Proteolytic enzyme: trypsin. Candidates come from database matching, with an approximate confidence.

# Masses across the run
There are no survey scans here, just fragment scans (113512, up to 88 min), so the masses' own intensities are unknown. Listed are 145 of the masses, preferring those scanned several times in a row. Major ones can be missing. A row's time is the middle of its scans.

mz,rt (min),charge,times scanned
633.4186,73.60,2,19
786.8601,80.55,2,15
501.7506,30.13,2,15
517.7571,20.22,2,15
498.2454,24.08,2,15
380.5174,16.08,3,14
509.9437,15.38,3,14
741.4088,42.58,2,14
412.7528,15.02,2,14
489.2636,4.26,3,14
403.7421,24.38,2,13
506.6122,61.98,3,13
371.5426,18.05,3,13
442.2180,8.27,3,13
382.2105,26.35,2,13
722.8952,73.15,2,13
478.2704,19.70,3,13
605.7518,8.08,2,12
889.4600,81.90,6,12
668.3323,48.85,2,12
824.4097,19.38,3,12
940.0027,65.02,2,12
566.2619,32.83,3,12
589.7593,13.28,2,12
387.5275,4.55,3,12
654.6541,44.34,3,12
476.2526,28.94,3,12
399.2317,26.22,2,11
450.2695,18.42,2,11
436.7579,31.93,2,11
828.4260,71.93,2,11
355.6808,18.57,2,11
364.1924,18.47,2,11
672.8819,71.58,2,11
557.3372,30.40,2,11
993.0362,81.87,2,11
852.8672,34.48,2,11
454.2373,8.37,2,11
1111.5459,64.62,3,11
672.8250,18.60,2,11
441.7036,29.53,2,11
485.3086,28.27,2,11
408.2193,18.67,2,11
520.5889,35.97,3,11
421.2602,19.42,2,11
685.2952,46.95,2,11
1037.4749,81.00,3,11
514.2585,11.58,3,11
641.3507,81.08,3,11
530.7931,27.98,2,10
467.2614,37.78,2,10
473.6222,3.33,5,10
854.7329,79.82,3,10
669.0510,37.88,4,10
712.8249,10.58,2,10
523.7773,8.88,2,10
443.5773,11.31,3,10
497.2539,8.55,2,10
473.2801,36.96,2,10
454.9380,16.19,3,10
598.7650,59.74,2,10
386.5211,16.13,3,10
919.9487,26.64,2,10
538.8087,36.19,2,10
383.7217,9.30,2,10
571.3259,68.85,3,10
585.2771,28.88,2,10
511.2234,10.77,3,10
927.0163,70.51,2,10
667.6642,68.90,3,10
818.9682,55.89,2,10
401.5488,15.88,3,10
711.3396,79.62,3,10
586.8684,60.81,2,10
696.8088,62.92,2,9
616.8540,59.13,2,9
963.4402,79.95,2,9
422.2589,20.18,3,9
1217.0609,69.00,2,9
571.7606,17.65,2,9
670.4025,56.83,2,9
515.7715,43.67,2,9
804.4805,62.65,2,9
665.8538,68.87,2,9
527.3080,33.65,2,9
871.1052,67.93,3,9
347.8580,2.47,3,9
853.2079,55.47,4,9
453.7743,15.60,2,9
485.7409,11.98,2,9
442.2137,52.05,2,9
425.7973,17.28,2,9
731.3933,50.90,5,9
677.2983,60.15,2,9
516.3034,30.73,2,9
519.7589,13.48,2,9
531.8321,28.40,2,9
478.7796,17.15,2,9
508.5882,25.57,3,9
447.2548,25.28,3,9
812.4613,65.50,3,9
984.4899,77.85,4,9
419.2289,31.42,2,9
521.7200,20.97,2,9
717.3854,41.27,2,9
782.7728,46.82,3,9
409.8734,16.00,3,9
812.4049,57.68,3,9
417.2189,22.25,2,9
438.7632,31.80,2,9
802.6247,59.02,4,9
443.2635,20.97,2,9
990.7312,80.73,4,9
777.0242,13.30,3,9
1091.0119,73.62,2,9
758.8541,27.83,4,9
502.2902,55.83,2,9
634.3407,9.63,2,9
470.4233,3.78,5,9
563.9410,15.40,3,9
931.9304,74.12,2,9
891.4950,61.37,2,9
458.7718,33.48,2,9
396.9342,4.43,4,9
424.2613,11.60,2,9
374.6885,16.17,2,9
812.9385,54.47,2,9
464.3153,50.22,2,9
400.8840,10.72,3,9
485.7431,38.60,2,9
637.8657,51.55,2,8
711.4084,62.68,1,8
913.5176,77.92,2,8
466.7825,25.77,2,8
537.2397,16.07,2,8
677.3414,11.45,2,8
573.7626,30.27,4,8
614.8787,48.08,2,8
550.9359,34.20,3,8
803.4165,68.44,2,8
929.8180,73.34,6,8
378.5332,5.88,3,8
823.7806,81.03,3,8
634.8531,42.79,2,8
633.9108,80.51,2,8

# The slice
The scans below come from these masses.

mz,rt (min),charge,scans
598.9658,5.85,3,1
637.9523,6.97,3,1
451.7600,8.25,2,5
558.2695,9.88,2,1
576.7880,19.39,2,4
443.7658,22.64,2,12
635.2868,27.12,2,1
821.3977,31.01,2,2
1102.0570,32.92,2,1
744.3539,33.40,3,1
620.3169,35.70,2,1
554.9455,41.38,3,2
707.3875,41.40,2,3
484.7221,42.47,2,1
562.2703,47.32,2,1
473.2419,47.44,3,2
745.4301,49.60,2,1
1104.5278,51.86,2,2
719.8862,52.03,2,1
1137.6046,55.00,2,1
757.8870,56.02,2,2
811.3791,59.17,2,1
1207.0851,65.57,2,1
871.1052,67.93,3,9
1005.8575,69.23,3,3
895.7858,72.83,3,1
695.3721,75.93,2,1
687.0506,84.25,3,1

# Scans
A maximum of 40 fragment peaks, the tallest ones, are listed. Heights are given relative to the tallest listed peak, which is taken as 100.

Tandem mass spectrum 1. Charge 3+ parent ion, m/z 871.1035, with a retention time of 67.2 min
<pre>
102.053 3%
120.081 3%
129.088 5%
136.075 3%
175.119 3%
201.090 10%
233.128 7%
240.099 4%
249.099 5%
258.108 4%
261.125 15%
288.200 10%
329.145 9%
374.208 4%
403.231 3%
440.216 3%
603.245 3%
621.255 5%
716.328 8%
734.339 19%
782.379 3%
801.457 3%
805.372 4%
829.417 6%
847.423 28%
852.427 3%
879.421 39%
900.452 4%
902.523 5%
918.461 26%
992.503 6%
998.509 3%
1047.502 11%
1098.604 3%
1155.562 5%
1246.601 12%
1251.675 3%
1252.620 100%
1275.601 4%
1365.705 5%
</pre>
Candidates:
#1 TM(ox)AETALIAEQAIPYIPTYDDLR - near certain
What each peak is:
<pre>
102.053 3% [none]
120.081 3% [none]
129.088 5% [none]
136.075 3% [Y immonium]
175.119 3% [y1]
201.090 10% [none]
233.128 7% [internal PY-CO]
240.099 4% [internal EQ-H2O]
249.099 5% [none]
258.108 4% [internal EQ]
261.125 15% [internal PY]
288.200 10% [y2]
329.145 9% [internal AEQ]
374.208 4% [internal IPY]
403.231 3% [y3]
440.216 3% [y7(2+)]
603.245 3% [b6-H2O]
621.255 5% [b6]
716.328 8% [b7-H2O]
734.339 19% [b7]
782.379 3% [none]
801.457 3% [none]
805.372 4% [none]
829.417 6% [b8-H2O]
847.423 28% [b8]
852.427 3% [none]
879.421 39% [y7]
900.452 4% [b9-H2O]
902.523 5% [none]
918.461 26% [b9]
992.503 6% [y8]
998.509 3% [none]
1047.502 11% [b10]
1098.604 3% [none]
1155.562 5% [y9]
1246.601 12% [b12]
1251.675 3% [none]
1252.620 100% [y10]
1275.601 4% [none]
1365.705 5% [y11]
</pre>

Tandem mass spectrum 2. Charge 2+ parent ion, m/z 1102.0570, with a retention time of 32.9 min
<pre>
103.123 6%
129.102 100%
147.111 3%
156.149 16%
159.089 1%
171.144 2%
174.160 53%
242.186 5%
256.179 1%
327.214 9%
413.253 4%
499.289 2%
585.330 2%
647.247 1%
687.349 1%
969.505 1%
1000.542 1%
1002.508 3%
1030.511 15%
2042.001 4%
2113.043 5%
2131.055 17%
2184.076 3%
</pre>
Candidates: no reliable match

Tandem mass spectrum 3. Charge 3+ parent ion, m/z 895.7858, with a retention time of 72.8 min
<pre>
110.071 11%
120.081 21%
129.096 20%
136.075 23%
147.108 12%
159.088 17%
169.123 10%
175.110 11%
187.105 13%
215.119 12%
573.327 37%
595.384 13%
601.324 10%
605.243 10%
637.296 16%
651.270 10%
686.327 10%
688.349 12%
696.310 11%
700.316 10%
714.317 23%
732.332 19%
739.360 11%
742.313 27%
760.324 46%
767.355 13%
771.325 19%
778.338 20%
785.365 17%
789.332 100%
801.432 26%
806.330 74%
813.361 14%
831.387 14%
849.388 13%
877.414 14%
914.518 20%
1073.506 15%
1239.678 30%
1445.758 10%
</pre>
Candidates:
#1 MAWDTIVQQSATNPDLLLDPETVK - very likely
What each peak is:
<pre>
110.071 11% [none]
120.081 21% [none]
129.096 20% [none]
136.075 23% [none]
147.108 12% [none]
159.088 17% [none]
169.123 10% [none]
175.110 11% [none]
187.105 13% [none]
215.119 12% [none]
573.327 37% [y5]
595.384 13% [none]
601.324 10% [none]
605.243 10% [b5]
637.296 16% [none]
651.270 10% [none]
686.327 10% [none]
688.349 12% [y6]
696.310 11% [none]
700.316 10% [b6-H2O]
714.317 23% [none]
732.332 19% [none]
739.360 11% [none]
742.313 27% [none]
760.324 46% [none]
767.355 13% [none]
771.325 19% [none]
778.338 20% [none]
785.365 17% [none]
789.332 100% [none]
801.432 26% [y7]
806.330 74% [none]
813.361 14% [none]
831.387 14% [none]
849.388 13% [none]
877.414 14% [none]
914.518 20% [y8]
1073.506 15% [b9]
1239.678 30% [y11]
1445.758 10% [none]
</pre>

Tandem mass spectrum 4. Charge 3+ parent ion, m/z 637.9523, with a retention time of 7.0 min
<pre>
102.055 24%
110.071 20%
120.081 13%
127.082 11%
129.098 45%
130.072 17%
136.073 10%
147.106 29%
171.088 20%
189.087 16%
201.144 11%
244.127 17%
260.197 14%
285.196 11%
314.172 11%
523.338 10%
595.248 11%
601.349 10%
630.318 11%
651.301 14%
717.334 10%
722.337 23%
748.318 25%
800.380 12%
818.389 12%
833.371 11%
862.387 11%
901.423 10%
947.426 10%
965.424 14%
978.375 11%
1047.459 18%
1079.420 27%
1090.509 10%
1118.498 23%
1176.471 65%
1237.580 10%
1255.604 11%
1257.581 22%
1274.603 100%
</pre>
Candidates:
#1 KDIGSESTEDQAM(ox)EDIK - near certain
What each peak is:
<pre>
102.055 24% [E immonium]
110.071 20% [none]
120.081 13% [none]
127.082 11% [none]
129.098 45% [none]
130.072 17% [none]
136.073 10% [none]
147.106 29% [none]
171.088 20% [none]
189.087 16% [none]
201.144 11% [none]
244.127 17% [b2]
260.197 14% [y2]
285.196 11% [none]
314.172 11% [none]
523.338 10% [none]
595.248 11% [none]
601.349 10% [none]
630.318 11% [none]
651.301 14% [y5]
717.334 10% [b7]
722.337 23% [y6]
748.318 25% [none]
800.380 12% [b8-H2O]
818.389 12% [b8]
833.371 11% [y7-NH3]
862.387 11% [none]
901.423 10% [y8-CH4SO]
947.426 10% [b9]
965.424 14% [y8]
978.375 11% [none]
1047.459 18% [none]
1079.420 27% [none]
1090.509 10% [none]
1118.498 23% [none]
1176.471 65% [none]
1237.580 10% [none]
1255.604 11% [none]
1257.581 22% [none]
1274.603 100% [none]
</pre>

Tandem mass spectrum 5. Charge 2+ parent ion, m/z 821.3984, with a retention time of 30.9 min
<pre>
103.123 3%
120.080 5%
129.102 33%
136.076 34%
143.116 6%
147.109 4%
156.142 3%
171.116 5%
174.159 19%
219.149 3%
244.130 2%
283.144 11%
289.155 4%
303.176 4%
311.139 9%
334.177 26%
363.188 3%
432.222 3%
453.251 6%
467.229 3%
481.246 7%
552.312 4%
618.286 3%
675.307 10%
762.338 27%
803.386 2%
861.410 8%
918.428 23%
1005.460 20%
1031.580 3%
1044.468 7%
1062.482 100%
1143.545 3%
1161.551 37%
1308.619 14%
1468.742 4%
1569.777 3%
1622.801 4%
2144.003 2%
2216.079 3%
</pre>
Candidates:
#1 GIYFVGSGVSGGEEGAR - near certain
What each peak is:
<pre>
103.123 3% [none]
120.080 5% [F immonium]
129.102 33% [none]
136.076 34% [Y immonium]
143.116 6% [a2]
147.109 4% [none]
156.142 3% [none]
171.116 5% [none]
174.159 19% [none]
219.149 3% [none]
244.130 2% [internal VGS]
283.144 11% [internal YF-CO]
289.155 4% [none]
303.176 4% [y3]
311.139 9% [internal YF]
334.177 26% [b3]
363.188 3% [none]
432.222 3% [y4]
453.251 6% [a4]
467.229 3% [internal YFVG]
481.246 7% [b4]
552.312 4% [none]
618.286 3% [y6]
675.307 10% [y7]
762.338 27% [y8]
803.386 2% [none]
861.410 8% [y9]
918.428 23% [y10]
1005.460 20% [y11]
1031.580 3% [none]
1044.468 7% [y12-H2O]
1062.482 100% [y12]
1143.545 3% [y13-H2O]
1161.551 37% [y13]
1308.619 14% [y14]
1468.742 4% [none]
1569.777 3% [none]
1622.801 4% [none]
2144.003 2% [none]
2216.079 3% [none]
</pre>

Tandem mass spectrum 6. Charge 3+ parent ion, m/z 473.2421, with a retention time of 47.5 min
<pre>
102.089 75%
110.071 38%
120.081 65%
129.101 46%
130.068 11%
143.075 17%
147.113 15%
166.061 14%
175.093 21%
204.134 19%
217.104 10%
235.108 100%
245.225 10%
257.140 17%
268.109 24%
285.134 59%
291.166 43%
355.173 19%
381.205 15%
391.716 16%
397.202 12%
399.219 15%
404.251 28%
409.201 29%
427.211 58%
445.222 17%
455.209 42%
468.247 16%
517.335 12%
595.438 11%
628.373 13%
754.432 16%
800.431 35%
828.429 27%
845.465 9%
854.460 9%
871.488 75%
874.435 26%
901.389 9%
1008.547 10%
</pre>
Candidates:
#1 DFFHPEQLISGK - near certain
What each peak is:
<pre>
102.089 75% [none]
110.071 38% [H immonium]
120.081 65% [F immonium]
129.101 46% [y1-H2O]
130.068 11% [none]
143.075 17% [none]
147.113 15% [y1]
166.061 14% [none]
175.093 21% [none]
204.134 19% [y2]
217.104 10% [none]
235.108 100% [a2]
245.225 10% [none]
257.140 17% [none]
268.109 24% [none]
285.134 59% [none]
291.166 43% [y3]
355.173 19% [none]
381.205 15% [none]
391.716 16% [none]
397.202 12% [none]
399.219 15% [none]
404.251 28% [y4]
409.201 29% [none]
427.211 58% [none]
445.222 17% [none]
455.209 42% [none]
468.247 16% [internal PEQL]
517.335 12% [y5]
595.438 11% [none]
628.373 13% [y6-NH3]
754.432 16% [none]
800.431 35% [none]
828.429 27% [none]
845.465 9% [none]
854.460 9% [y8-NH3]
871.488 75% [y8]
874.435 26% [none]
901.389 9% [b7]
1008.547 10% [y9]
</pre>

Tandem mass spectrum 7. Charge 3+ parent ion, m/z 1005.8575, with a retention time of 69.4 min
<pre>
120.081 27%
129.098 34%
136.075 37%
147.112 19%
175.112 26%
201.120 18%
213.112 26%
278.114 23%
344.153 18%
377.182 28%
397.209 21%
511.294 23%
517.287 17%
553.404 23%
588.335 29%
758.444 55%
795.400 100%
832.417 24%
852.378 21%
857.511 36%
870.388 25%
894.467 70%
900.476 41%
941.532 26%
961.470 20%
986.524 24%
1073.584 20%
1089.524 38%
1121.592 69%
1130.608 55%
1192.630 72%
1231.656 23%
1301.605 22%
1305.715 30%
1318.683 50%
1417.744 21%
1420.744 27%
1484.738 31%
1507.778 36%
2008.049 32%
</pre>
Candidates:
#1 GGYVLQDVEQPDIAIVSTGSEVGIAVEAAK - near certain
What each peak is:
<pre>
120.081 27% [none]
129.098 34% [none]
136.075 37% [Y immonium]
147.112 19% [y1]
175.112 26% [none]
201.120 18% [none]
213.112 26% [none]
278.114 23% [b3]
344.153 18% [none]
377.182 28% [b4]
397.209 21% [internal PDIA]
511.294 23% [none]
517.287 17% [none]
553.404 23% [none]
588.335 29% [y6]
758.444 55% [y8]
795.400 100% [none]
832.417 24% [b8]
852.378 21% [none]
857.511 36% [y9]
870.388 25% [none]
894.467 70% [none]
900.476 41% [none]
941.532 26% [none]
961.470 20% [b9]
986.524 24% [none]
1073.584 20% [y11]
1089.524 38% [b10]
1121.592 69% [none]
1130.608 55% [y12]
1192.630 72% [none]
1231.656 23% [y13]
1301.605 22% [b12]
1305.715 30% [none]
1318.683 50% [y14]
1417.744 21% [y15]
1420.744 27% [none]
1484.738 31% [none]
1507.778 36% [none]
2008.049 32% [none]
</pre>

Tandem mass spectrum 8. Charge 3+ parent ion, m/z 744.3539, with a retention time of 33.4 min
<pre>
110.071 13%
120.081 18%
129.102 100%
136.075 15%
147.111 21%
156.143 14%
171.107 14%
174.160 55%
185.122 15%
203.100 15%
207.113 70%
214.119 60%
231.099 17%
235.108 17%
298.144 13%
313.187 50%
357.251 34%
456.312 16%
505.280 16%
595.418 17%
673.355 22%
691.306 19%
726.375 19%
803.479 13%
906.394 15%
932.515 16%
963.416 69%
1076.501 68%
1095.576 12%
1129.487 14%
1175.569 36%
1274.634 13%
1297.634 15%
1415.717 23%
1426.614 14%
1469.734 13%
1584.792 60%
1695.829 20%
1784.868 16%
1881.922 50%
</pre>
Candidates:
#1 SFDPAEPTYHDETVADVPLK - very likely
What each peak is:
<pre>
110.071 13% [H immonium]
120.081 18% [F immonium]
129.102 100% [y1-H2O]
136.075 15% [Y immonium]
147.111 21% [y1]
156.143 14% [none]
171.107 14% [none]
174.160 55% [none]
185.122 15% [none]
203.100 15% [none]
207.113 70% [a2]
214.119 60% [none]
231.099 17% [none]
235.108 17% [b2]
298.144 13% [none]
313.187 50% [none]
357.251 34% [y3]
456.312 16% [none]
505.280 16% [none]
595.418 17% [none]
673.355 22% [none]
691.306 19% [none]
726.375 19% [none]
803.479 13% [none]
906.394 15% [none]
932.515 16% [none]
963.416 69% [none]
1076.501 68% [none]
1095.576 12% [none]
1129.487 14% [none]
1175.569 36% [none]
1274.634 13% [none]
1297.634 15% [none]
1415.717 23% [none]
1426.614 14% [none]
1469.734 13% [y13-H2O]
1584.792 60% [y14]
1695.829 20% [y15-H2O]
1784.868 16% [y16]
1881.922 50% [y17]
</pre>
Probable second peptide in the scan: VNVVLGSQWGDEGK, 2+, precursor 744.38. Ions: 214.119 -> b2; 313.187 -> b3; 691.306 -> y6; 906.394 -> y8; 963.416 -> y9; 1076.501 -> y10; 1175.569 -> y11; 1274.634 -> y12

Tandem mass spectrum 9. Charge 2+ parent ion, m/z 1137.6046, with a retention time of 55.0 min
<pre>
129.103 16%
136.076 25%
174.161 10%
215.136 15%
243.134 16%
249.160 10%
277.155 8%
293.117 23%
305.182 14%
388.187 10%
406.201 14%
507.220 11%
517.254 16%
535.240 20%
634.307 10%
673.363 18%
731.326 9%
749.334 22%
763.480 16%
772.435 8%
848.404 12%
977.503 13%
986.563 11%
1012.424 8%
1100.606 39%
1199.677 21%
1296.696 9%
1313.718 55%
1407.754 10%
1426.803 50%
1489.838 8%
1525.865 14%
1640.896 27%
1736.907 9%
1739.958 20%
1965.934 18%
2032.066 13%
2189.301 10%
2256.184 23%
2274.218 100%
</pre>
Candidates:
#1 ELYEVDVLNVNTLVRPN(deam)GTK - near certain
What each peak is:
<pre>
129.103 16% [y1-H2O]
136.076 25% [Y immonium]
174.161 10% [none]
215.136 15% [none]
243.134 16% [b2]
249.160 10% [internal LY-CO]
277.155 8% [internal LY]
293.117 23% [none]
305.182 14% [y3]
388.187 10% [b3-H2O]
406.201 14% [b3]
507.220 11% [none]
517.254 16% [none]
535.240 20% [b4]
634.307 10% [b5]
673.363 18% [y6]
731.326 9% [b6-H2O]
749.334 22% [b6]
763.480 16% [none]
772.435 8% [y7]
848.404 12% [b7]
977.503 13% [none]
986.563 11% [y9]
1012.424 8% [none]
1100.606 39% [y10]
1199.677 21% [y11]
1296.696 9% [y12-NH3]
1313.718 55% [y12]
1407.754 10% [none]
1426.803 50% [y13]
1489.838 8% [none]
1525.865 14% [y14]
1640.896 27% [y15]
1736.907 9% [none]
1739.958 20% [y16]
1965.934 18% [none]
2032.066 13% [y18]
2189.301 10% [none]
2256.184 23% [none]
2274.218 100% [none]
</pre>

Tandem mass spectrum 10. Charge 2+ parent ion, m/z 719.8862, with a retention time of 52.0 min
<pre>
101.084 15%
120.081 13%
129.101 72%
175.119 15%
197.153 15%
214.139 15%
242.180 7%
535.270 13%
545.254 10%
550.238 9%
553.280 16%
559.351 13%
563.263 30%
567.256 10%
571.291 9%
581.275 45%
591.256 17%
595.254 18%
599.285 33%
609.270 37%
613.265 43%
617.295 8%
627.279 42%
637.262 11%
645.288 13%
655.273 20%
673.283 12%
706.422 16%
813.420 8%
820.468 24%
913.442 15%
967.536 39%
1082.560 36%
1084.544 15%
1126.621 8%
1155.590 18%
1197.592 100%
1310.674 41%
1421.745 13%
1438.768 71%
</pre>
Candidates:
#1 KIDDFNFGTLLR - near certain
What each peak is:
<pre>
101.084 15% [none]
120.081 13% [F immonium]
129.101 72% [none]
175.119 15% [y1]
197.153 15% [none]
214.139 15% [none]
242.180 7% [none]
535.270 13% [none]
545.254 10% [none]
550.238 9% [none]
553.280 16% [none]
559.351 13% [y5]
563.263 30% [none]
567.256 10% [none]
571.291 9% [none]
581.275 45% [none]
591.256 17% [none]
595.254 18% [none]
599.285 33% [none]
609.270 37% [none]
613.265 43% [none]
617.295 8% [none]
627.279 42% [none]
637.262 11% [none]
645.288 13% [none]
655.273 20% [none]
673.283 12% [none]
706.422 16% [y6]
813.420 8% [none]
820.468 24% [y7]
913.442 15% [none]
967.536 39% [y8]
1082.560 36% [y9]
1084.544 15% [none]
1126.621 8% [none]
1155.590 18% [none]
1197.592 100% [y10]
1310.674 41% [y11]
1421.745 13% [none]
1438.768 71% [precursor]
</pre>

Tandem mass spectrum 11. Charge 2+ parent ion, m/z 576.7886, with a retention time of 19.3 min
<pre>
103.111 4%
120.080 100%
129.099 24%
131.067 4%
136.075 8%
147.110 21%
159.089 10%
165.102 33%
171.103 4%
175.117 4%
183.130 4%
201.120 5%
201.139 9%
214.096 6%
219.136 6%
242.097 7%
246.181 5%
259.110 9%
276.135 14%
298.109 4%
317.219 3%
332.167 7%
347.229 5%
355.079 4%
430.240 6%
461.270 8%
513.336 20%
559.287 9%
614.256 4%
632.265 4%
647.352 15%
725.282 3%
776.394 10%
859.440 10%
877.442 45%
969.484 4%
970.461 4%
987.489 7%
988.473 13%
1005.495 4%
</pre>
Candidates:
#1 FQTEWNTVK - near certain
What each peak is:
<pre>
103.111 4% [none]
120.080 100% [F immonium]
129.099 24% [none]
131.067 4% [none]
136.075 8% [none]
147.110 21% [y1]
159.089 10% [none]
165.102 33% [none]
171.103 4% [none]
175.117 4% [none]
183.130 4% [none]
201.120 5% [none]
201.139 9% [none]
214.096 6% [none]
219.136 6% [none]
242.097 7% [none]
246.181 5% [y2]
259.110 9% [b2-NH3]
276.135 14% [b2]
298.109 4% [none]
317.219 3% [none]
332.167 7% [none]
347.229 5% [y3]
355.079 4% [none]
430.240 6% [none]
461.270 8% [y4]
513.336 20% [none]
559.287 9% [none]
614.256 4% [none]
632.265 4% [none]
647.352 15% [y5]
725.282 3% [none]
776.394 10% [y6]
859.440 10% [none]
877.442 45% [y7]
969.484 4% [none]
970.461 4% [none]
987.489 7% [y8-H2O]
988.473 13% [y8-NH3]
1005.495 4% [y8]
</pre>

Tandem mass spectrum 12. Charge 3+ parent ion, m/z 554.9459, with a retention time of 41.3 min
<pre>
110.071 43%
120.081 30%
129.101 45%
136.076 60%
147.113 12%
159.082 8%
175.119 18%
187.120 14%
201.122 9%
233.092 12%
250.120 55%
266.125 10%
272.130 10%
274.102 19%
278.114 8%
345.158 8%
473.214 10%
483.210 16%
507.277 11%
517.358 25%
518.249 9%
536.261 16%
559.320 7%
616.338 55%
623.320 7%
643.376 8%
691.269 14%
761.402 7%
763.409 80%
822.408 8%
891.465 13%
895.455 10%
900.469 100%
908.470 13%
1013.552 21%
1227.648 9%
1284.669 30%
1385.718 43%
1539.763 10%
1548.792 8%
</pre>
Candidates:
#1 NYTGDVLHFGLAAER - near certain
What each peak is:
<pre>
110.071 43% [H immonium]
120.081 30% [F immonium]
129.101 45% [none]
136.076 60% [Y immonium]
147.113 12% [none]
159.082 8% [none]
175.119 18% [y1]
187.120 14% [none]
201.122 9% [none]
233.092 12% [none]
250.120 55% [a2]
266.125 10% [none]
272.130 10% [none]
274.102 19% [internal TGD]
278.114 8% [b2]
345.158 8% [none]
473.214 10% [none]
483.210 16% [none]
507.277 11% [y9(2+)]
517.358 25% [none]
518.249 9% [none]
536.261 16% [none]
559.320 7% [y5]
616.338 55% [y6]
623.320 7% [none]
643.376 8% [none]
691.269 14% [none]
761.402 7% [none]
763.409 80% [y7]
822.408 8% [none]
891.465 13% [none]
895.455 10% [none]
900.469 100% [y8]
908.470 13% [none]
1013.552 21% [y9]
1227.648 9% [y11]
1284.669 30% [y12]
1385.718 43% [y13]
1539.763 10% [none]
1548.792 8% [y14]
</pre>

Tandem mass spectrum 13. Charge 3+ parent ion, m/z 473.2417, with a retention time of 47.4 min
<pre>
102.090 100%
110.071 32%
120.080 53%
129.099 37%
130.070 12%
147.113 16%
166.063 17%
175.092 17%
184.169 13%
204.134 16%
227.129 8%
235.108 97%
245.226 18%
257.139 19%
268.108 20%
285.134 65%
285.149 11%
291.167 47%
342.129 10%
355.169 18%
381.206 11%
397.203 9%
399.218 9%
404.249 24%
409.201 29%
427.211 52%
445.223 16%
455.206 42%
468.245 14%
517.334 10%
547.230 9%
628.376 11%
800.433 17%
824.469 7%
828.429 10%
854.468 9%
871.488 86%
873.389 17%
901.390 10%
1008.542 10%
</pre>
The same precursor as scan 6 and at about the same time. Recurring here: that scan's b7, y1, y2, y3, y4, y5, y8 and y9.
Candidates:
#1 DFFHPEQLISGK - near certain
What each peak is:
<pre>
102.090 100% [none]
110.071 32% [H immonium]
120.080 53% [F immonium]
129.099 37% [none]
130.070 12% [none]
147.113 16% [y1]
166.063 17% [none]
175.092 17% [none]
184.169 13% [none]
204.134 16% [y2]
227.129 8% [none]
235.108 97% [a2]
245.226 18% [none]
257.139 19% [internal FH-CO]
268.108 20% [none]
285.134 65% [internal FH]
285.149 11% [none]
291.167 47% [y3]
342.129 10% [none]
355.169 18% [none]
381.206 11% [none]
397.203 9% [none]
399.218 9% [none]
404.249 24% [y4]
409.201 29% [none]
427.211 52% [none]
445.223 16% [none]
455.206 42% [none]
468.245 14% [internal PEQL]
517.334 10% [y5]
547.230 9% [b4]
628.376 11% [none]
800.433 17% [none]
824.469 7% [none]
828.429 10% [none]
854.468 9% [y8-NH3]
871.488 86% [y8]
873.389 17% [a7]
901.390 10% [b7]
1008.542 10% [y9]
</pre>

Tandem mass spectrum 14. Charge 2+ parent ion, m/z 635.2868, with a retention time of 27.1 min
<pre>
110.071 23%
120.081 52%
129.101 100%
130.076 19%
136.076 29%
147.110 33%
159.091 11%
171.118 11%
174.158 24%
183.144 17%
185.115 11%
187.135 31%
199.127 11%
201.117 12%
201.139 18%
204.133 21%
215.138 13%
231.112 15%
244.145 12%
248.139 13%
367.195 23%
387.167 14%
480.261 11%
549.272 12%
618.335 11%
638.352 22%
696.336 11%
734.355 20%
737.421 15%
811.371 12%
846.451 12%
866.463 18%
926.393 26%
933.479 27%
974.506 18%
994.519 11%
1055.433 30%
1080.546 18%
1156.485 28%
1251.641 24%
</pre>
Candidates:
#1 ITEDDFAEMAK - near certain
What each peak is:
<pre>
110.071 23% [none]
120.081 52% [F immonium]
129.101 100% [y1-H2O]
130.076 19% [none]
136.076 29% [none]
147.110 33% [y1]
159.091 11% [none]
171.118 11% [none]
174.158 24% [none]
183.144 17% [none]
185.115 11% [none]
187.135 31% [none]
199.127 11% [none]
201.117 12% [none]
201.139 18% [none]
204.133 21% [none]
215.138 13% [b2]
231.112 15% [none]
244.145 12% [none]
248.139 13% [none]
367.195 23% [none]
387.167 14% [none]
480.261 11% [none]
549.272 12% [y5]
618.335 11% [none]
638.352 22% [none]
696.336 11% [y6]
734.355 20% [none]
737.421 15% [none]
811.371 12% [y7]
846.451 12% [none]
866.463 18% [none]
926.393 26% [y8]
933.479 27% [none]
974.506 18% [none]
994.519 11% [none]
1055.433 30% [y9]
1080.546 18% [none]
1156.485 28% [y10]
1251.641 24% [none]
</pre>

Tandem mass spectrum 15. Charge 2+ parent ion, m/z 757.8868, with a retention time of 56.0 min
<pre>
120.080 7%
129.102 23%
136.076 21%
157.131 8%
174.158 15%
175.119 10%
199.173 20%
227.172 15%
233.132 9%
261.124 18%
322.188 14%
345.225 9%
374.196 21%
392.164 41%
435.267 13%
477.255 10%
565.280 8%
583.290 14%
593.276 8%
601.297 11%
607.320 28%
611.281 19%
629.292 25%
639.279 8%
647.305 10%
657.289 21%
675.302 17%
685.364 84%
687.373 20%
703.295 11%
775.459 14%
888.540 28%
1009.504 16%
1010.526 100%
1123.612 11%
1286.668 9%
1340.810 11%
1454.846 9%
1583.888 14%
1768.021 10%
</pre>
Candidates:
#1 MPYLPLDPQDIGR - near certain
What each peak is:
<pre>
120.080 7% [none]
129.102 23% [none]
136.076 21% [Y immonium]
157.131 8% [none]
174.158 15% [none]
175.119 10% [y1]
199.173 20% [none]
227.172 15% [none]
233.132 9% [none]
261.124 18% [none]
322.188 14% [none]
345.225 9% [y3]
374.196 21% [none]
392.164 41% [b3]
435.267 13% [none]
477.255 10% [none]
565.280 8% [none]
583.290 14% [none]
593.276 8% [none]
601.297 11% [none]
607.320 28% [none]
611.281 19% [none]
629.292 25% [none]
639.279 8% [none]
647.305 10% [none]
657.289 21% [none]
675.302 17% [none]
685.364 84% [y6]
687.373 20% [none]
703.295 11% [none]
775.459 14% [none]
888.540 28% [none]
1009.504 16% [none]
1010.526 100% [y9]
1123.612 11% [y10]
1286.668 9% [y11]
1340.810 11% [none]
1454.846 9% [none]
1583.888 14% [none]
1768.021 10% [none]
</pre>

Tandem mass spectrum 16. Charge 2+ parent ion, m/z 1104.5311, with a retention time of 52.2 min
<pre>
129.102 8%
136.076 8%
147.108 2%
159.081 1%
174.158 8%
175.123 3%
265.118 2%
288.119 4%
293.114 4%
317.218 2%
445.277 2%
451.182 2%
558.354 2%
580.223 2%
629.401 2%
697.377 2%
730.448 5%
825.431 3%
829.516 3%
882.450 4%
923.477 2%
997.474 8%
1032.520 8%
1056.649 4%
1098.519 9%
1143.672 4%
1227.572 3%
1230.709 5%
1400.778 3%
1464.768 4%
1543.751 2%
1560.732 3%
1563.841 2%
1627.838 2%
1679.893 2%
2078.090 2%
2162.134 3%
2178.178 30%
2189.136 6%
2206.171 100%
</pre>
Candidates:
#1 TGEYEYSM(ox)SSGGLVTALQGLK isolated at M+1 - near certain
What each peak is:
<pre>
129.102 8% [y1-H2O]
136.076 8% [Y immonium]
147.108 2% [none]
159.081 1% [none]
174.158 8% [none]
175.123 3% [none]
265.118 2% [none]
288.119 4% [b3]
293.114 4% [none]
317.218 2% [y3]
445.277 2% [y4]
451.182 2% [b4]
558.354 2% [y5]
580.223 2% [b5]
629.401 2% [y6]
697.377 2% [none]
730.448 5% [y7]
825.431 3% [none]
829.516 3% [y8]
882.450 4% [none]
923.477 2% [none]
997.474 8% [none]
1032.520 8% [none]
1056.649 4% [y11]
1098.519 9% [none]
1143.672 4% [y12]
1227.572 3% [none]
1230.709 5% [y13]
1400.778 3% [y15-CH4SO]
1464.768 4% [y15]
1543.751 2% [none]
1560.732 3% [none]
1563.841 2% [y16-CH4SO]
1627.838 2% [y16]
1679.893 2% [none]
2078.090 2% [none]
2162.134 3% [none]
2178.178 30% [none]
2189.136 6% [none]
2206.171 100% [none]
</pre>

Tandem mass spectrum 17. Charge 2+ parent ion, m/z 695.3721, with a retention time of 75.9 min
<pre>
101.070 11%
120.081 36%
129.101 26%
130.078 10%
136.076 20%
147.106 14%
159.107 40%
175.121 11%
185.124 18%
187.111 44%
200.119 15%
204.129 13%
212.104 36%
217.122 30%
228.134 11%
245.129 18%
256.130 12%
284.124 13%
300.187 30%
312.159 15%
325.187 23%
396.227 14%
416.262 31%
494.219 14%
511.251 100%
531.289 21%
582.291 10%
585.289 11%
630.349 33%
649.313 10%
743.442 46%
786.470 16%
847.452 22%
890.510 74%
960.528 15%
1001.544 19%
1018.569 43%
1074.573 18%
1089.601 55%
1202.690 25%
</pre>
Candidates:
#1 VAGMLMPRDQLR isolated at M+3 - toss-up
What each peak is:
<pre>
101.070 11% [Q immonium]
120.081 36% [none]
129.101 26% [none]
130.078 10% [none]
136.076 20% [none]
147.106 14% [none]
159.107 40% [none]
175.121 11% [y1]
185.124 18% [none]
187.111 44% [none]
200.119 15% [none]
204.129 13% [none]
212.104 36% [none]
217.122 30% [none]
228.134 11% [b3]
245.129 18% [none]
256.130 12% [none]
284.124 13% [none]
300.187 30% [none]
312.159 15% [none]
325.187 23% [none]
396.227 14% [none]
416.262 31% [y3]
494.219 14% [none]
511.251 100% [none]
531.289 21% [y4]
582.291 10% [none]
585.289 11% [b6-H2O]
630.349 33% [none]
649.313 10% [none]
743.442 46% [none]
786.470 16% [none]
847.452 22% [none]
890.510 74% [none]
960.528 15% [none]
1001.544 19% [none]
1018.569 43% [none]
1074.573 18% [none]
1089.601 55% [none]
1202.690 25% [none]
</pre>

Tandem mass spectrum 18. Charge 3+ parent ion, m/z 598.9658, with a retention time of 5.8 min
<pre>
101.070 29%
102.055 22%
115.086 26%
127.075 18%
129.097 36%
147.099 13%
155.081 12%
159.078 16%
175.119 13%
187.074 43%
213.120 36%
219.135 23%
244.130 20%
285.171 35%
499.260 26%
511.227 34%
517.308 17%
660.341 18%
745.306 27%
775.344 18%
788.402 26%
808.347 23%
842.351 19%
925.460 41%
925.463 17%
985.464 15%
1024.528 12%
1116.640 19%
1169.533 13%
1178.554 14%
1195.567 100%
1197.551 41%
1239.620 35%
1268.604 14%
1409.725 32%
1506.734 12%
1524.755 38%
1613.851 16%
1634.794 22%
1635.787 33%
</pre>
Candidates:
#1 AAQDGLSQVHQTQQQR - near certain
What each peak is:
<pre>
101.070 29% [Q immonium]
102.055 22% [none]
115.086 26% [a2]
127.075 18% [none]
129.097 36% [none]
147.099 13% [none]
155.081 12% [none]
159.078 16% [none]
175.119 13% [y1]
187.074 43% [none]
213.120 36% [none]
219.135 23% [none]
244.130 20% [none]
285.171 35% [none]
499.260 26% [none]
511.227 34% [none]
517.308 17% [none]
660.341 18% [y5]
745.306 27% [none]
775.344 18% [none]
788.402 26% [y6]
808.347 23% [none]
842.351 19% [none]
925.460 41% [y7]
925.463 17% [none]
985.464 15% [none]
1024.528 12% [y8]
1116.640 19% [none]
1169.533 13% [none]
1178.554 14% [none]
1195.567 100% [none]
1197.551 41% [none]
1239.620 35% [y10]
1268.604 14% [none]
1409.725 32% [y12]
1506.734 12% [y13-H2O]
1524.755 38% [y13]
1613.851 16% [none]
1634.794 22% [y14-H2O]
1635.787 33% [y14-NH3]
</pre>

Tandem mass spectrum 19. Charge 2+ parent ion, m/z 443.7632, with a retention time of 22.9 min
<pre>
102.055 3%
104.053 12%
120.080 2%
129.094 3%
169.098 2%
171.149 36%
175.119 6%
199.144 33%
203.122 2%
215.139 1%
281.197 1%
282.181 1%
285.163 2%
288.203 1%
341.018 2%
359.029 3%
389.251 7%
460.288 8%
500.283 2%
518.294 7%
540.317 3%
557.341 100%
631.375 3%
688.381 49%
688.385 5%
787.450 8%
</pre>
Candidates:
#1 VVMPALTR - near certain
What each peak is:
<pre>
102.055 3% [none]
104.053 12% [M immonium]
120.080 2% [none]
129.094 3% [none]
169.098 2% [internal PA]
171.149 36% [a2]
175.119 6% [y1]
199.144 33% [b2]
203.122 2% [none]
215.139 1% [internal LT]
281.197 1% [none]
282.181 1% [internal PAL]
285.163 2% [none]
288.203 1% [none]
341.018 2% [none]
359.029 3% [none]
389.251 7% [y3]
460.288 8% [y4]
500.283 2% [none]
518.294 7% [none]
540.317 3% [y5-NH3]
557.341 100% [y5]
631.375 3% [none]
688.381 49% [y6]
688.385 5% [none]
787.450 8% [y7]
</pre>

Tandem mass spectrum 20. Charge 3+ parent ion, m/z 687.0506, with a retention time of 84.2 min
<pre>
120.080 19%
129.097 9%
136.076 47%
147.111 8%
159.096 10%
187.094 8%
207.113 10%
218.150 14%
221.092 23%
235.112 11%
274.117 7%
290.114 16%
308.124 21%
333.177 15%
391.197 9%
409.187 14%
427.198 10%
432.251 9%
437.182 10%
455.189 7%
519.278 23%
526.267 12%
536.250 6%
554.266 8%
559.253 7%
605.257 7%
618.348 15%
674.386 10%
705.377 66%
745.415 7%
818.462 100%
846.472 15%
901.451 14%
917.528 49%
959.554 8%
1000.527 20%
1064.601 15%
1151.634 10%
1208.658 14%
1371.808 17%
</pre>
Candidates:
#1 RQPSFVGEVVLTALESAVR isolated at M+1 - very likely
What each peak is:
<pre>
120.080 19% [F immonium]
129.097 9% [none]
136.076 47% [none]
147.111 8% [none]
159.096 10% [none]
187.094 8% [none]
207.113 10% [none]
218.150 14% [none]
221.092 23% [none]
235.112 11% [none]
274.117 7% [none]
290.114 16% [none]
308.124 21% [none]
333.177 15% [none]
391.197 9% [none]
409.187 14% [none]
427.198 10% [none]
432.251 9% [y4]
437.182 10% [none]
455.189 7% [none]
519.278 23% [none]
526.267 12% [none]
536.250 6% [none]
554.266 8% [none]
559.253 7% [none]
605.257 7% [none]
618.348 15% [none]
674.386 10% [y6]
705.377 66% [none]
745.415 7% [y7]
818.462 100% [none]
846.472 15% [y8]
901.451 14% [b8]
917.528 49% [none]
959.554 8% [y9]
1000.527 20% [b9]
1064.601 15% [none]
1151.634 10% [none]
1208.658 14% [none]
1371.808 17% [none]
</pre>

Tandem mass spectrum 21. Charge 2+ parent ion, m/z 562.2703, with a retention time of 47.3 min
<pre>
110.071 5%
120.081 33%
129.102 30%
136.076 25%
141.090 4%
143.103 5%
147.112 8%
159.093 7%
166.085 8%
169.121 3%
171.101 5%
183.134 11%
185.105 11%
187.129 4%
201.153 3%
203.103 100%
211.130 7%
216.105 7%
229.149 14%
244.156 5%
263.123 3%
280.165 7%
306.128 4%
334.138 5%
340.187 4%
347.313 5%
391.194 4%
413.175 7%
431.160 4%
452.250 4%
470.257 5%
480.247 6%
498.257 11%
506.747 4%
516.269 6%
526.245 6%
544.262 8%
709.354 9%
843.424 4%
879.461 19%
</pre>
Candidates: no reliable match

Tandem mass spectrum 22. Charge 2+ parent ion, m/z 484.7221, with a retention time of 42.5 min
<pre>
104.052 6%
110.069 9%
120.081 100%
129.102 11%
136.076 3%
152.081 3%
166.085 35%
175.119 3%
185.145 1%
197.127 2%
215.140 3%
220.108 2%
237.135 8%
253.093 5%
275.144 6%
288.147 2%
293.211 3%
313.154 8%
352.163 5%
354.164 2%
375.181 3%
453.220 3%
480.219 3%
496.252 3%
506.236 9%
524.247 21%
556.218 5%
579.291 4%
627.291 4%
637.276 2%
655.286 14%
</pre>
Candidates:
#1 QPSMDFSR isolated at M+1 - long shot
What each peak is:
<pre>
104.052 6% [M immonium]
110.069 9% [none]
120.081 100% [F immonium]
129.102 11% [none]
136.076 3% [none]
152.081 3% [none]
166.085 35% [none]
175.119 3% [y1]
185.145 1% [none]
197.127 2% [none]
215.140 3% [none]
220.108 2% [none]
237.135 8% [none]
253.093 5% [none]
275.144 6% [none]
288.147 2% [none]
293.211 3% [none]
313.154 8% [b3]
352.163 5% [none]
354.164 2% [none]
375.181 3% [none]
453.220 3% [none]
480.219 3% [none]
496.252 3% [none]
506.236 9% [y4-H2O]
524.247 21% [y4]
556.218 5% [none]
579.291 4% [none]
627.291 4% [none]
637.276 2% [y5-H2O]
655.286 14% [y5]
</pre>

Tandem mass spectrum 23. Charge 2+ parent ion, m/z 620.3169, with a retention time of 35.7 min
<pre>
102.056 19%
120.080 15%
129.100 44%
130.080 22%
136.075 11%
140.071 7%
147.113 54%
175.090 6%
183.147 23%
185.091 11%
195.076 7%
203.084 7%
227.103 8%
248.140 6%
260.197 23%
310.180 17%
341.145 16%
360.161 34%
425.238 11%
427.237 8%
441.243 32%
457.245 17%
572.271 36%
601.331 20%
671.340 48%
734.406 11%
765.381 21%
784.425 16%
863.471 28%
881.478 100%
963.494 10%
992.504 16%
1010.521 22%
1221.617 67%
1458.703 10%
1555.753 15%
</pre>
Candidates:
#1 QTEPIVDFYK - near certain
What each peak is:
<pre>
102.056 19% [E immonium]
120.080 15% [F immonium]
129.100 44% [none]
130.080 22% [none]
136.075 11% [Y immonium]
140.071 7% [none]
147.113 54% [y1]
175.090 6% [none]
183.147 23% [none]
185.091 11% [none]
195.076 7% [none]
203.084 7% [none]
227.103 8% [internal EP]
248.140 6% [none]
260.197 23% [none]
310.180 17% [y2]
341.145 16% [b3-H2O]
360.161 34% [none]
425.238 11% [internal PIVD]
427.237 8% [none]
441.243 32% [y7(2+)]
457.245 17% [y3]
572.271 36% [y4]
601.331 20% [none]
671.340 48% [y5]
734.406 11% [none]
765.381 21% [b7-H2O]
784.425 16% [y6]
863.471 28% [y7-H2O]
881.478 100% [y7]
963.494 10% [none]
992.504 16% [y8-H2O]
1010.521 22% [y8]
1221.617 67% [none]
1458.703 10% [none]
1555.753 15% [none]
</pre>

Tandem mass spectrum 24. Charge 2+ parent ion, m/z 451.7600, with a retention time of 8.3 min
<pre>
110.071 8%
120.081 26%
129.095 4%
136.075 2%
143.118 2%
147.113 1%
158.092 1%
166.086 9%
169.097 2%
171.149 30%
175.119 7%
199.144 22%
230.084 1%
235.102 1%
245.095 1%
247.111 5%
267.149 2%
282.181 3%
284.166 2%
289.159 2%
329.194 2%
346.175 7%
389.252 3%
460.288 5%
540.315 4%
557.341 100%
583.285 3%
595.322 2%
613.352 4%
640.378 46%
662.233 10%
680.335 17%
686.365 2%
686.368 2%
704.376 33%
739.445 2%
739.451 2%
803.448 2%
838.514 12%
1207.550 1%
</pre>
Compared with scan 19, the neutral mass is about 15.99 Da heavier. Recurring here: scan 19's b2, y1, y3, y4 and y5. Moved by the same mass: that scan's y6 to 704.376, y7 to 803.448.
Candidates:
#1 VVM(ox)PALTR - near certain
What each peak is:
<pre>
110.071 8% [none]
120.081 26% [none]
129.095 4% [none]
136.075 2% [none]
143.118 2% [none]
147.113 1% [none]
158.092 1% [y1-NH3]
166.086 9% [none]
169.097 2% [internal PA]
171.149 30% [a2]
175.119 7% [y1]
199.144 22% [b2]
230.084 1% [none]
235.102 1% [none]
245.095 1% [internal M(ox)P]
247.111 5% [internal VM(ox)]
267.149 2% [none]
282.181 3% [b3-CH4SO]
284.166 2% [none]
289.159 2% [none]
329.194 2% [none]
346.175 7% [none]
389.252 3% [y3]
460.288 5% [y4]
540.315 4% [y5-NH3]
557.341 100% [y5]
583.285 3% [none]
595.322 2% [none]
613.352 4% [none]
640.378 46% [y6-CH4SO]
662.233 10% [none]
680.335 17% [none]
686.365 2% [y6-H2O]
686.368 2% [none]
704.376 33% [y6]
739.445 2% [y7-CH4SO]
739.451 2% [none]
803.448 2% [y7]
838.514 12% [none]
1207.550 1% [none]
</pre>

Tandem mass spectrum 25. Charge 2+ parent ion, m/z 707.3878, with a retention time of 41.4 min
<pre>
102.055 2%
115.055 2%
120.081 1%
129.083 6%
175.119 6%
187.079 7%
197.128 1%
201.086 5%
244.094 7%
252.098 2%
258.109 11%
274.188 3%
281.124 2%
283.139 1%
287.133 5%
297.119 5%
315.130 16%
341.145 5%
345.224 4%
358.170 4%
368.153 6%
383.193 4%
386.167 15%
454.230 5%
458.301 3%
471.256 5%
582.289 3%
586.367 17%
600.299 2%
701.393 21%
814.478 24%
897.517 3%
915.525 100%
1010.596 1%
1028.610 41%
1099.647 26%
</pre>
Candidates:
#1 AGGEAITLDQLAVR - near certain
What each peak is:
<pre>
102.055 2% [E immonium]
115.055 2% [none]
120.081 1% [none]
129.083 6% [none]
175.119 6% [y1]
187.079 7% [none]
197.128 1% [none]
201.086 5% [internal EA]
244.094 7% [internal DQ]
252.098 2% [none]
258.109 11% [internal GEA]
274.188 3% [y2]
281.124 2% [none]
283.139 1% [none]
287.133 5% [a4]
297.119 5% [b4-H2O]
315.130 16% [b4]
341.145 5% [none]
345.224 4% [y3]
358.170 4% [a5]
368.153 6% [b5-H2O]
383.193 4% [none]
386.167 15% [b5]
454.230 5% [none]
458.301 3% [none]
471.256 5% [none]
582.289 3% [b7-H2O]
586.367 17% [y5]
600.299 2% [b7]
701.393 21% [y6]
814.478 24% [y7]
897.517 3% [y8-H2O]
915.525 100% [y8]
1010.596 1% [y9-H2O]
1028.610 41% [y9]
1099.647 26% [y10]
</pre>

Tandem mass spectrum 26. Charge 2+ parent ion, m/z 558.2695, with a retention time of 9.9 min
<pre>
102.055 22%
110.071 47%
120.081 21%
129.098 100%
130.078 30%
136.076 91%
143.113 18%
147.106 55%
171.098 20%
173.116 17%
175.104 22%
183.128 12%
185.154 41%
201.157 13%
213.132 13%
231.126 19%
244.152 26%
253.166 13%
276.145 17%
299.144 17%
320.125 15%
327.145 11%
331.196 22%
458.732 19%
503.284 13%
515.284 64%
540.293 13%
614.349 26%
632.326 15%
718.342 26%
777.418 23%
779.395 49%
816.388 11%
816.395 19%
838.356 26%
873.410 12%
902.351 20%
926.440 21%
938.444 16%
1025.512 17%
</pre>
Candidates:
#1 ISELYDTM(ox)K - toss-up
What each peak is:
<pre>
102.055 22% [E immonium]
110.071 47% [none]
120.081 21% [none]
129.098 100% [none]
130.078 30% [none]
136.076 91% [Y immonium]
143.113 18% [none]
147.106 55% [none]
171.098 20% [none]
173.116 17% [none]
175.104 22% [none]
183.128 12% [none]
185.154 41% [none]
201.157 13% [none]
213.132 13% [none]
231.126 19% [none]
244.152 26% [none]
253.166 13% [none]
276.145 17% [none]
299.144 17% [none]
320.125 15% [none]
327.145 11% [none]
331.196 22% [y3-CH4SO]
458.732 19% [none]
503.284 13% [none]
515.284 64% [none]
540.293 13% [none]
614.349 26% [none]
632.326 15% [none]
718.342 26% [none]
777.418 23% [none]
779.395 49% [none]
816.388 11% [none]
816.395 19% [none]
838.356 26% [none]
873.410 12% [none]
902.351 20% [none]
926.440 21% [none]
938.444 16% [y8-CH4SO]
1025.512 17% [none]
</pre>

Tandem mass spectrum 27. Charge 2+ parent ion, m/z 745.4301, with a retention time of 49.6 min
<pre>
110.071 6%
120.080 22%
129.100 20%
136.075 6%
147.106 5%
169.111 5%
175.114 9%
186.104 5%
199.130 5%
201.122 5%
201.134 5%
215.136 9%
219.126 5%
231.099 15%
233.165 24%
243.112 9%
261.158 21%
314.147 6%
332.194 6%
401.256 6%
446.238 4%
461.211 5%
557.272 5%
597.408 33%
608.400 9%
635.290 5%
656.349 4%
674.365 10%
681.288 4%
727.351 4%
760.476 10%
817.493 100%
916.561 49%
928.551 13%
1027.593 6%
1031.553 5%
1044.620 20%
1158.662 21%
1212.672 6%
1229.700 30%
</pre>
Candidates:
#1 IFANQVGYPVLIR - near certain
What each peak is:
<pre>
110.071 6% [none]
120.080 22% [F immonium]
129.100 20% [none]
136.075 6% [Y immonium]
147.106 5% [none]
169.111 5% [none]
175.114 9% [none]
186.104 5% [none]
199.130 5% [none]
201.122 5% [none]
201.134 5% [none]
215.136 9% [none]
219.126 5% [none]
231.099 15% [none]
233.165 24% [a2]
243.112 9% [none]
261.158 21% [b2]
314.147 6% [internal ANQ]
332.194 6% [b3]
401.256 6% [none]
446.238 4% [b4]
461.211 5% [internal FANQ]
557.272 5% [b5-NH3]
597.408 33% [y5]
608.400 9% [none]
635.290 5% [none]
656.349 4% [none]
674.365 10% [none]
681.288 4% [none]
727.351 4% [none]
760.476 10% [y6]
817.493 100% [y7]
916.561 49% [y8]
928.551 13% [none]
1027.593 6% [y9-NH3]
1031.553 5% [none]
1044.620 20% [y9]
1158.662 21% [y10]
1212.672 6% [y11-NH3]
1229.700 30% [y11]
</pre>

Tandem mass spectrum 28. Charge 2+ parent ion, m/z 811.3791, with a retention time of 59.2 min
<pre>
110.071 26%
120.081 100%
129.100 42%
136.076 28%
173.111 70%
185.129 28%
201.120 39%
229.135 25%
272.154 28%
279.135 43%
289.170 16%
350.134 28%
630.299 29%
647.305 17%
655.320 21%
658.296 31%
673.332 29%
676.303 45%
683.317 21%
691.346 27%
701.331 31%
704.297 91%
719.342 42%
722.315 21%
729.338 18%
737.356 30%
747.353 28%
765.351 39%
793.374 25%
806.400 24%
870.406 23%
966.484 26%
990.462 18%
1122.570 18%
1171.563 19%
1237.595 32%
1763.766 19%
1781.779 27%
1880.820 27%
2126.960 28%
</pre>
Candidates: no peptide assigned

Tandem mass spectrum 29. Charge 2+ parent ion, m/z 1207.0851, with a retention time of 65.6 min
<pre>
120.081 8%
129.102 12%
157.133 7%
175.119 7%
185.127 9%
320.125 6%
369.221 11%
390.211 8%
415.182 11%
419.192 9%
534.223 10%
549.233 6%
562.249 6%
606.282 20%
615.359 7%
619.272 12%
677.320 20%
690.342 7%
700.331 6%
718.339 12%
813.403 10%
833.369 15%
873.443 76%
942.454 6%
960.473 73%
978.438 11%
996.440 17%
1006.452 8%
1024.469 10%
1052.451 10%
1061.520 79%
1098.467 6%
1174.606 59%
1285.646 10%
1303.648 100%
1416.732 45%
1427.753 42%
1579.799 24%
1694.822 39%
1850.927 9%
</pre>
Candidates: no peptide assigned

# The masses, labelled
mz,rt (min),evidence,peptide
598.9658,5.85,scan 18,AAQDGLSQVHQTQQQR
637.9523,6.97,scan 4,KDIGSESTEDQAM(ox)EDIK
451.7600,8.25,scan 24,VVM(ox)PALTR
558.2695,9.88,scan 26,ISELYDTM(ox)K (uncertain)
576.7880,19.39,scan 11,FQTEWNTVK
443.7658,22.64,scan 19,VVMPALTR
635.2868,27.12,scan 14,ITEDDFAEMAK
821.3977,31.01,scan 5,GIYFVGSGVSGGEEGAR
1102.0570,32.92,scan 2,no label
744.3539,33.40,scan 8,SFDPAEPTYHDETVADVPLK
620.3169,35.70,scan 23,QTEPIVDFYK
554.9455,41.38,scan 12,NYTGDVLHFGLAAER
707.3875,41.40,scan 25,AGGEAITLDQLAVR
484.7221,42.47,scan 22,QPSMDFSR isolated at M+1 (only a guess)
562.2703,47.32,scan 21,no label
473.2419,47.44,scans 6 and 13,DFFHPEQLISGK
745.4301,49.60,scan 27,IFANQVGYPVLIR
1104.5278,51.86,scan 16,TGEYEYSM(ox)SSGGLVTALQGLK isolated at M+1
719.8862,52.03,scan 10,KIDDFNFGTLLR
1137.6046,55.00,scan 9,ELYEVDVLNVNTLVRPN(deam)GTK
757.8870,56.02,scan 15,MPYLPLDPQDIGR
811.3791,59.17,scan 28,no label
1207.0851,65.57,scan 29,no label
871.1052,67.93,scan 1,TM(ox)AETALIAEQAIPYIPTYDDLR
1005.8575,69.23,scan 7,GGYVLQDVEQPDIAIVSTGSEVGIAVEAAK
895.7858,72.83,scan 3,MAWDTIVQQSATNPDLLLDPETVK
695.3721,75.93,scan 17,VAGMLMPRDQLR isolated at M+3 (only a guess)
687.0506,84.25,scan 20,RQPSFVGEVVLTALESAVR isolated at M+1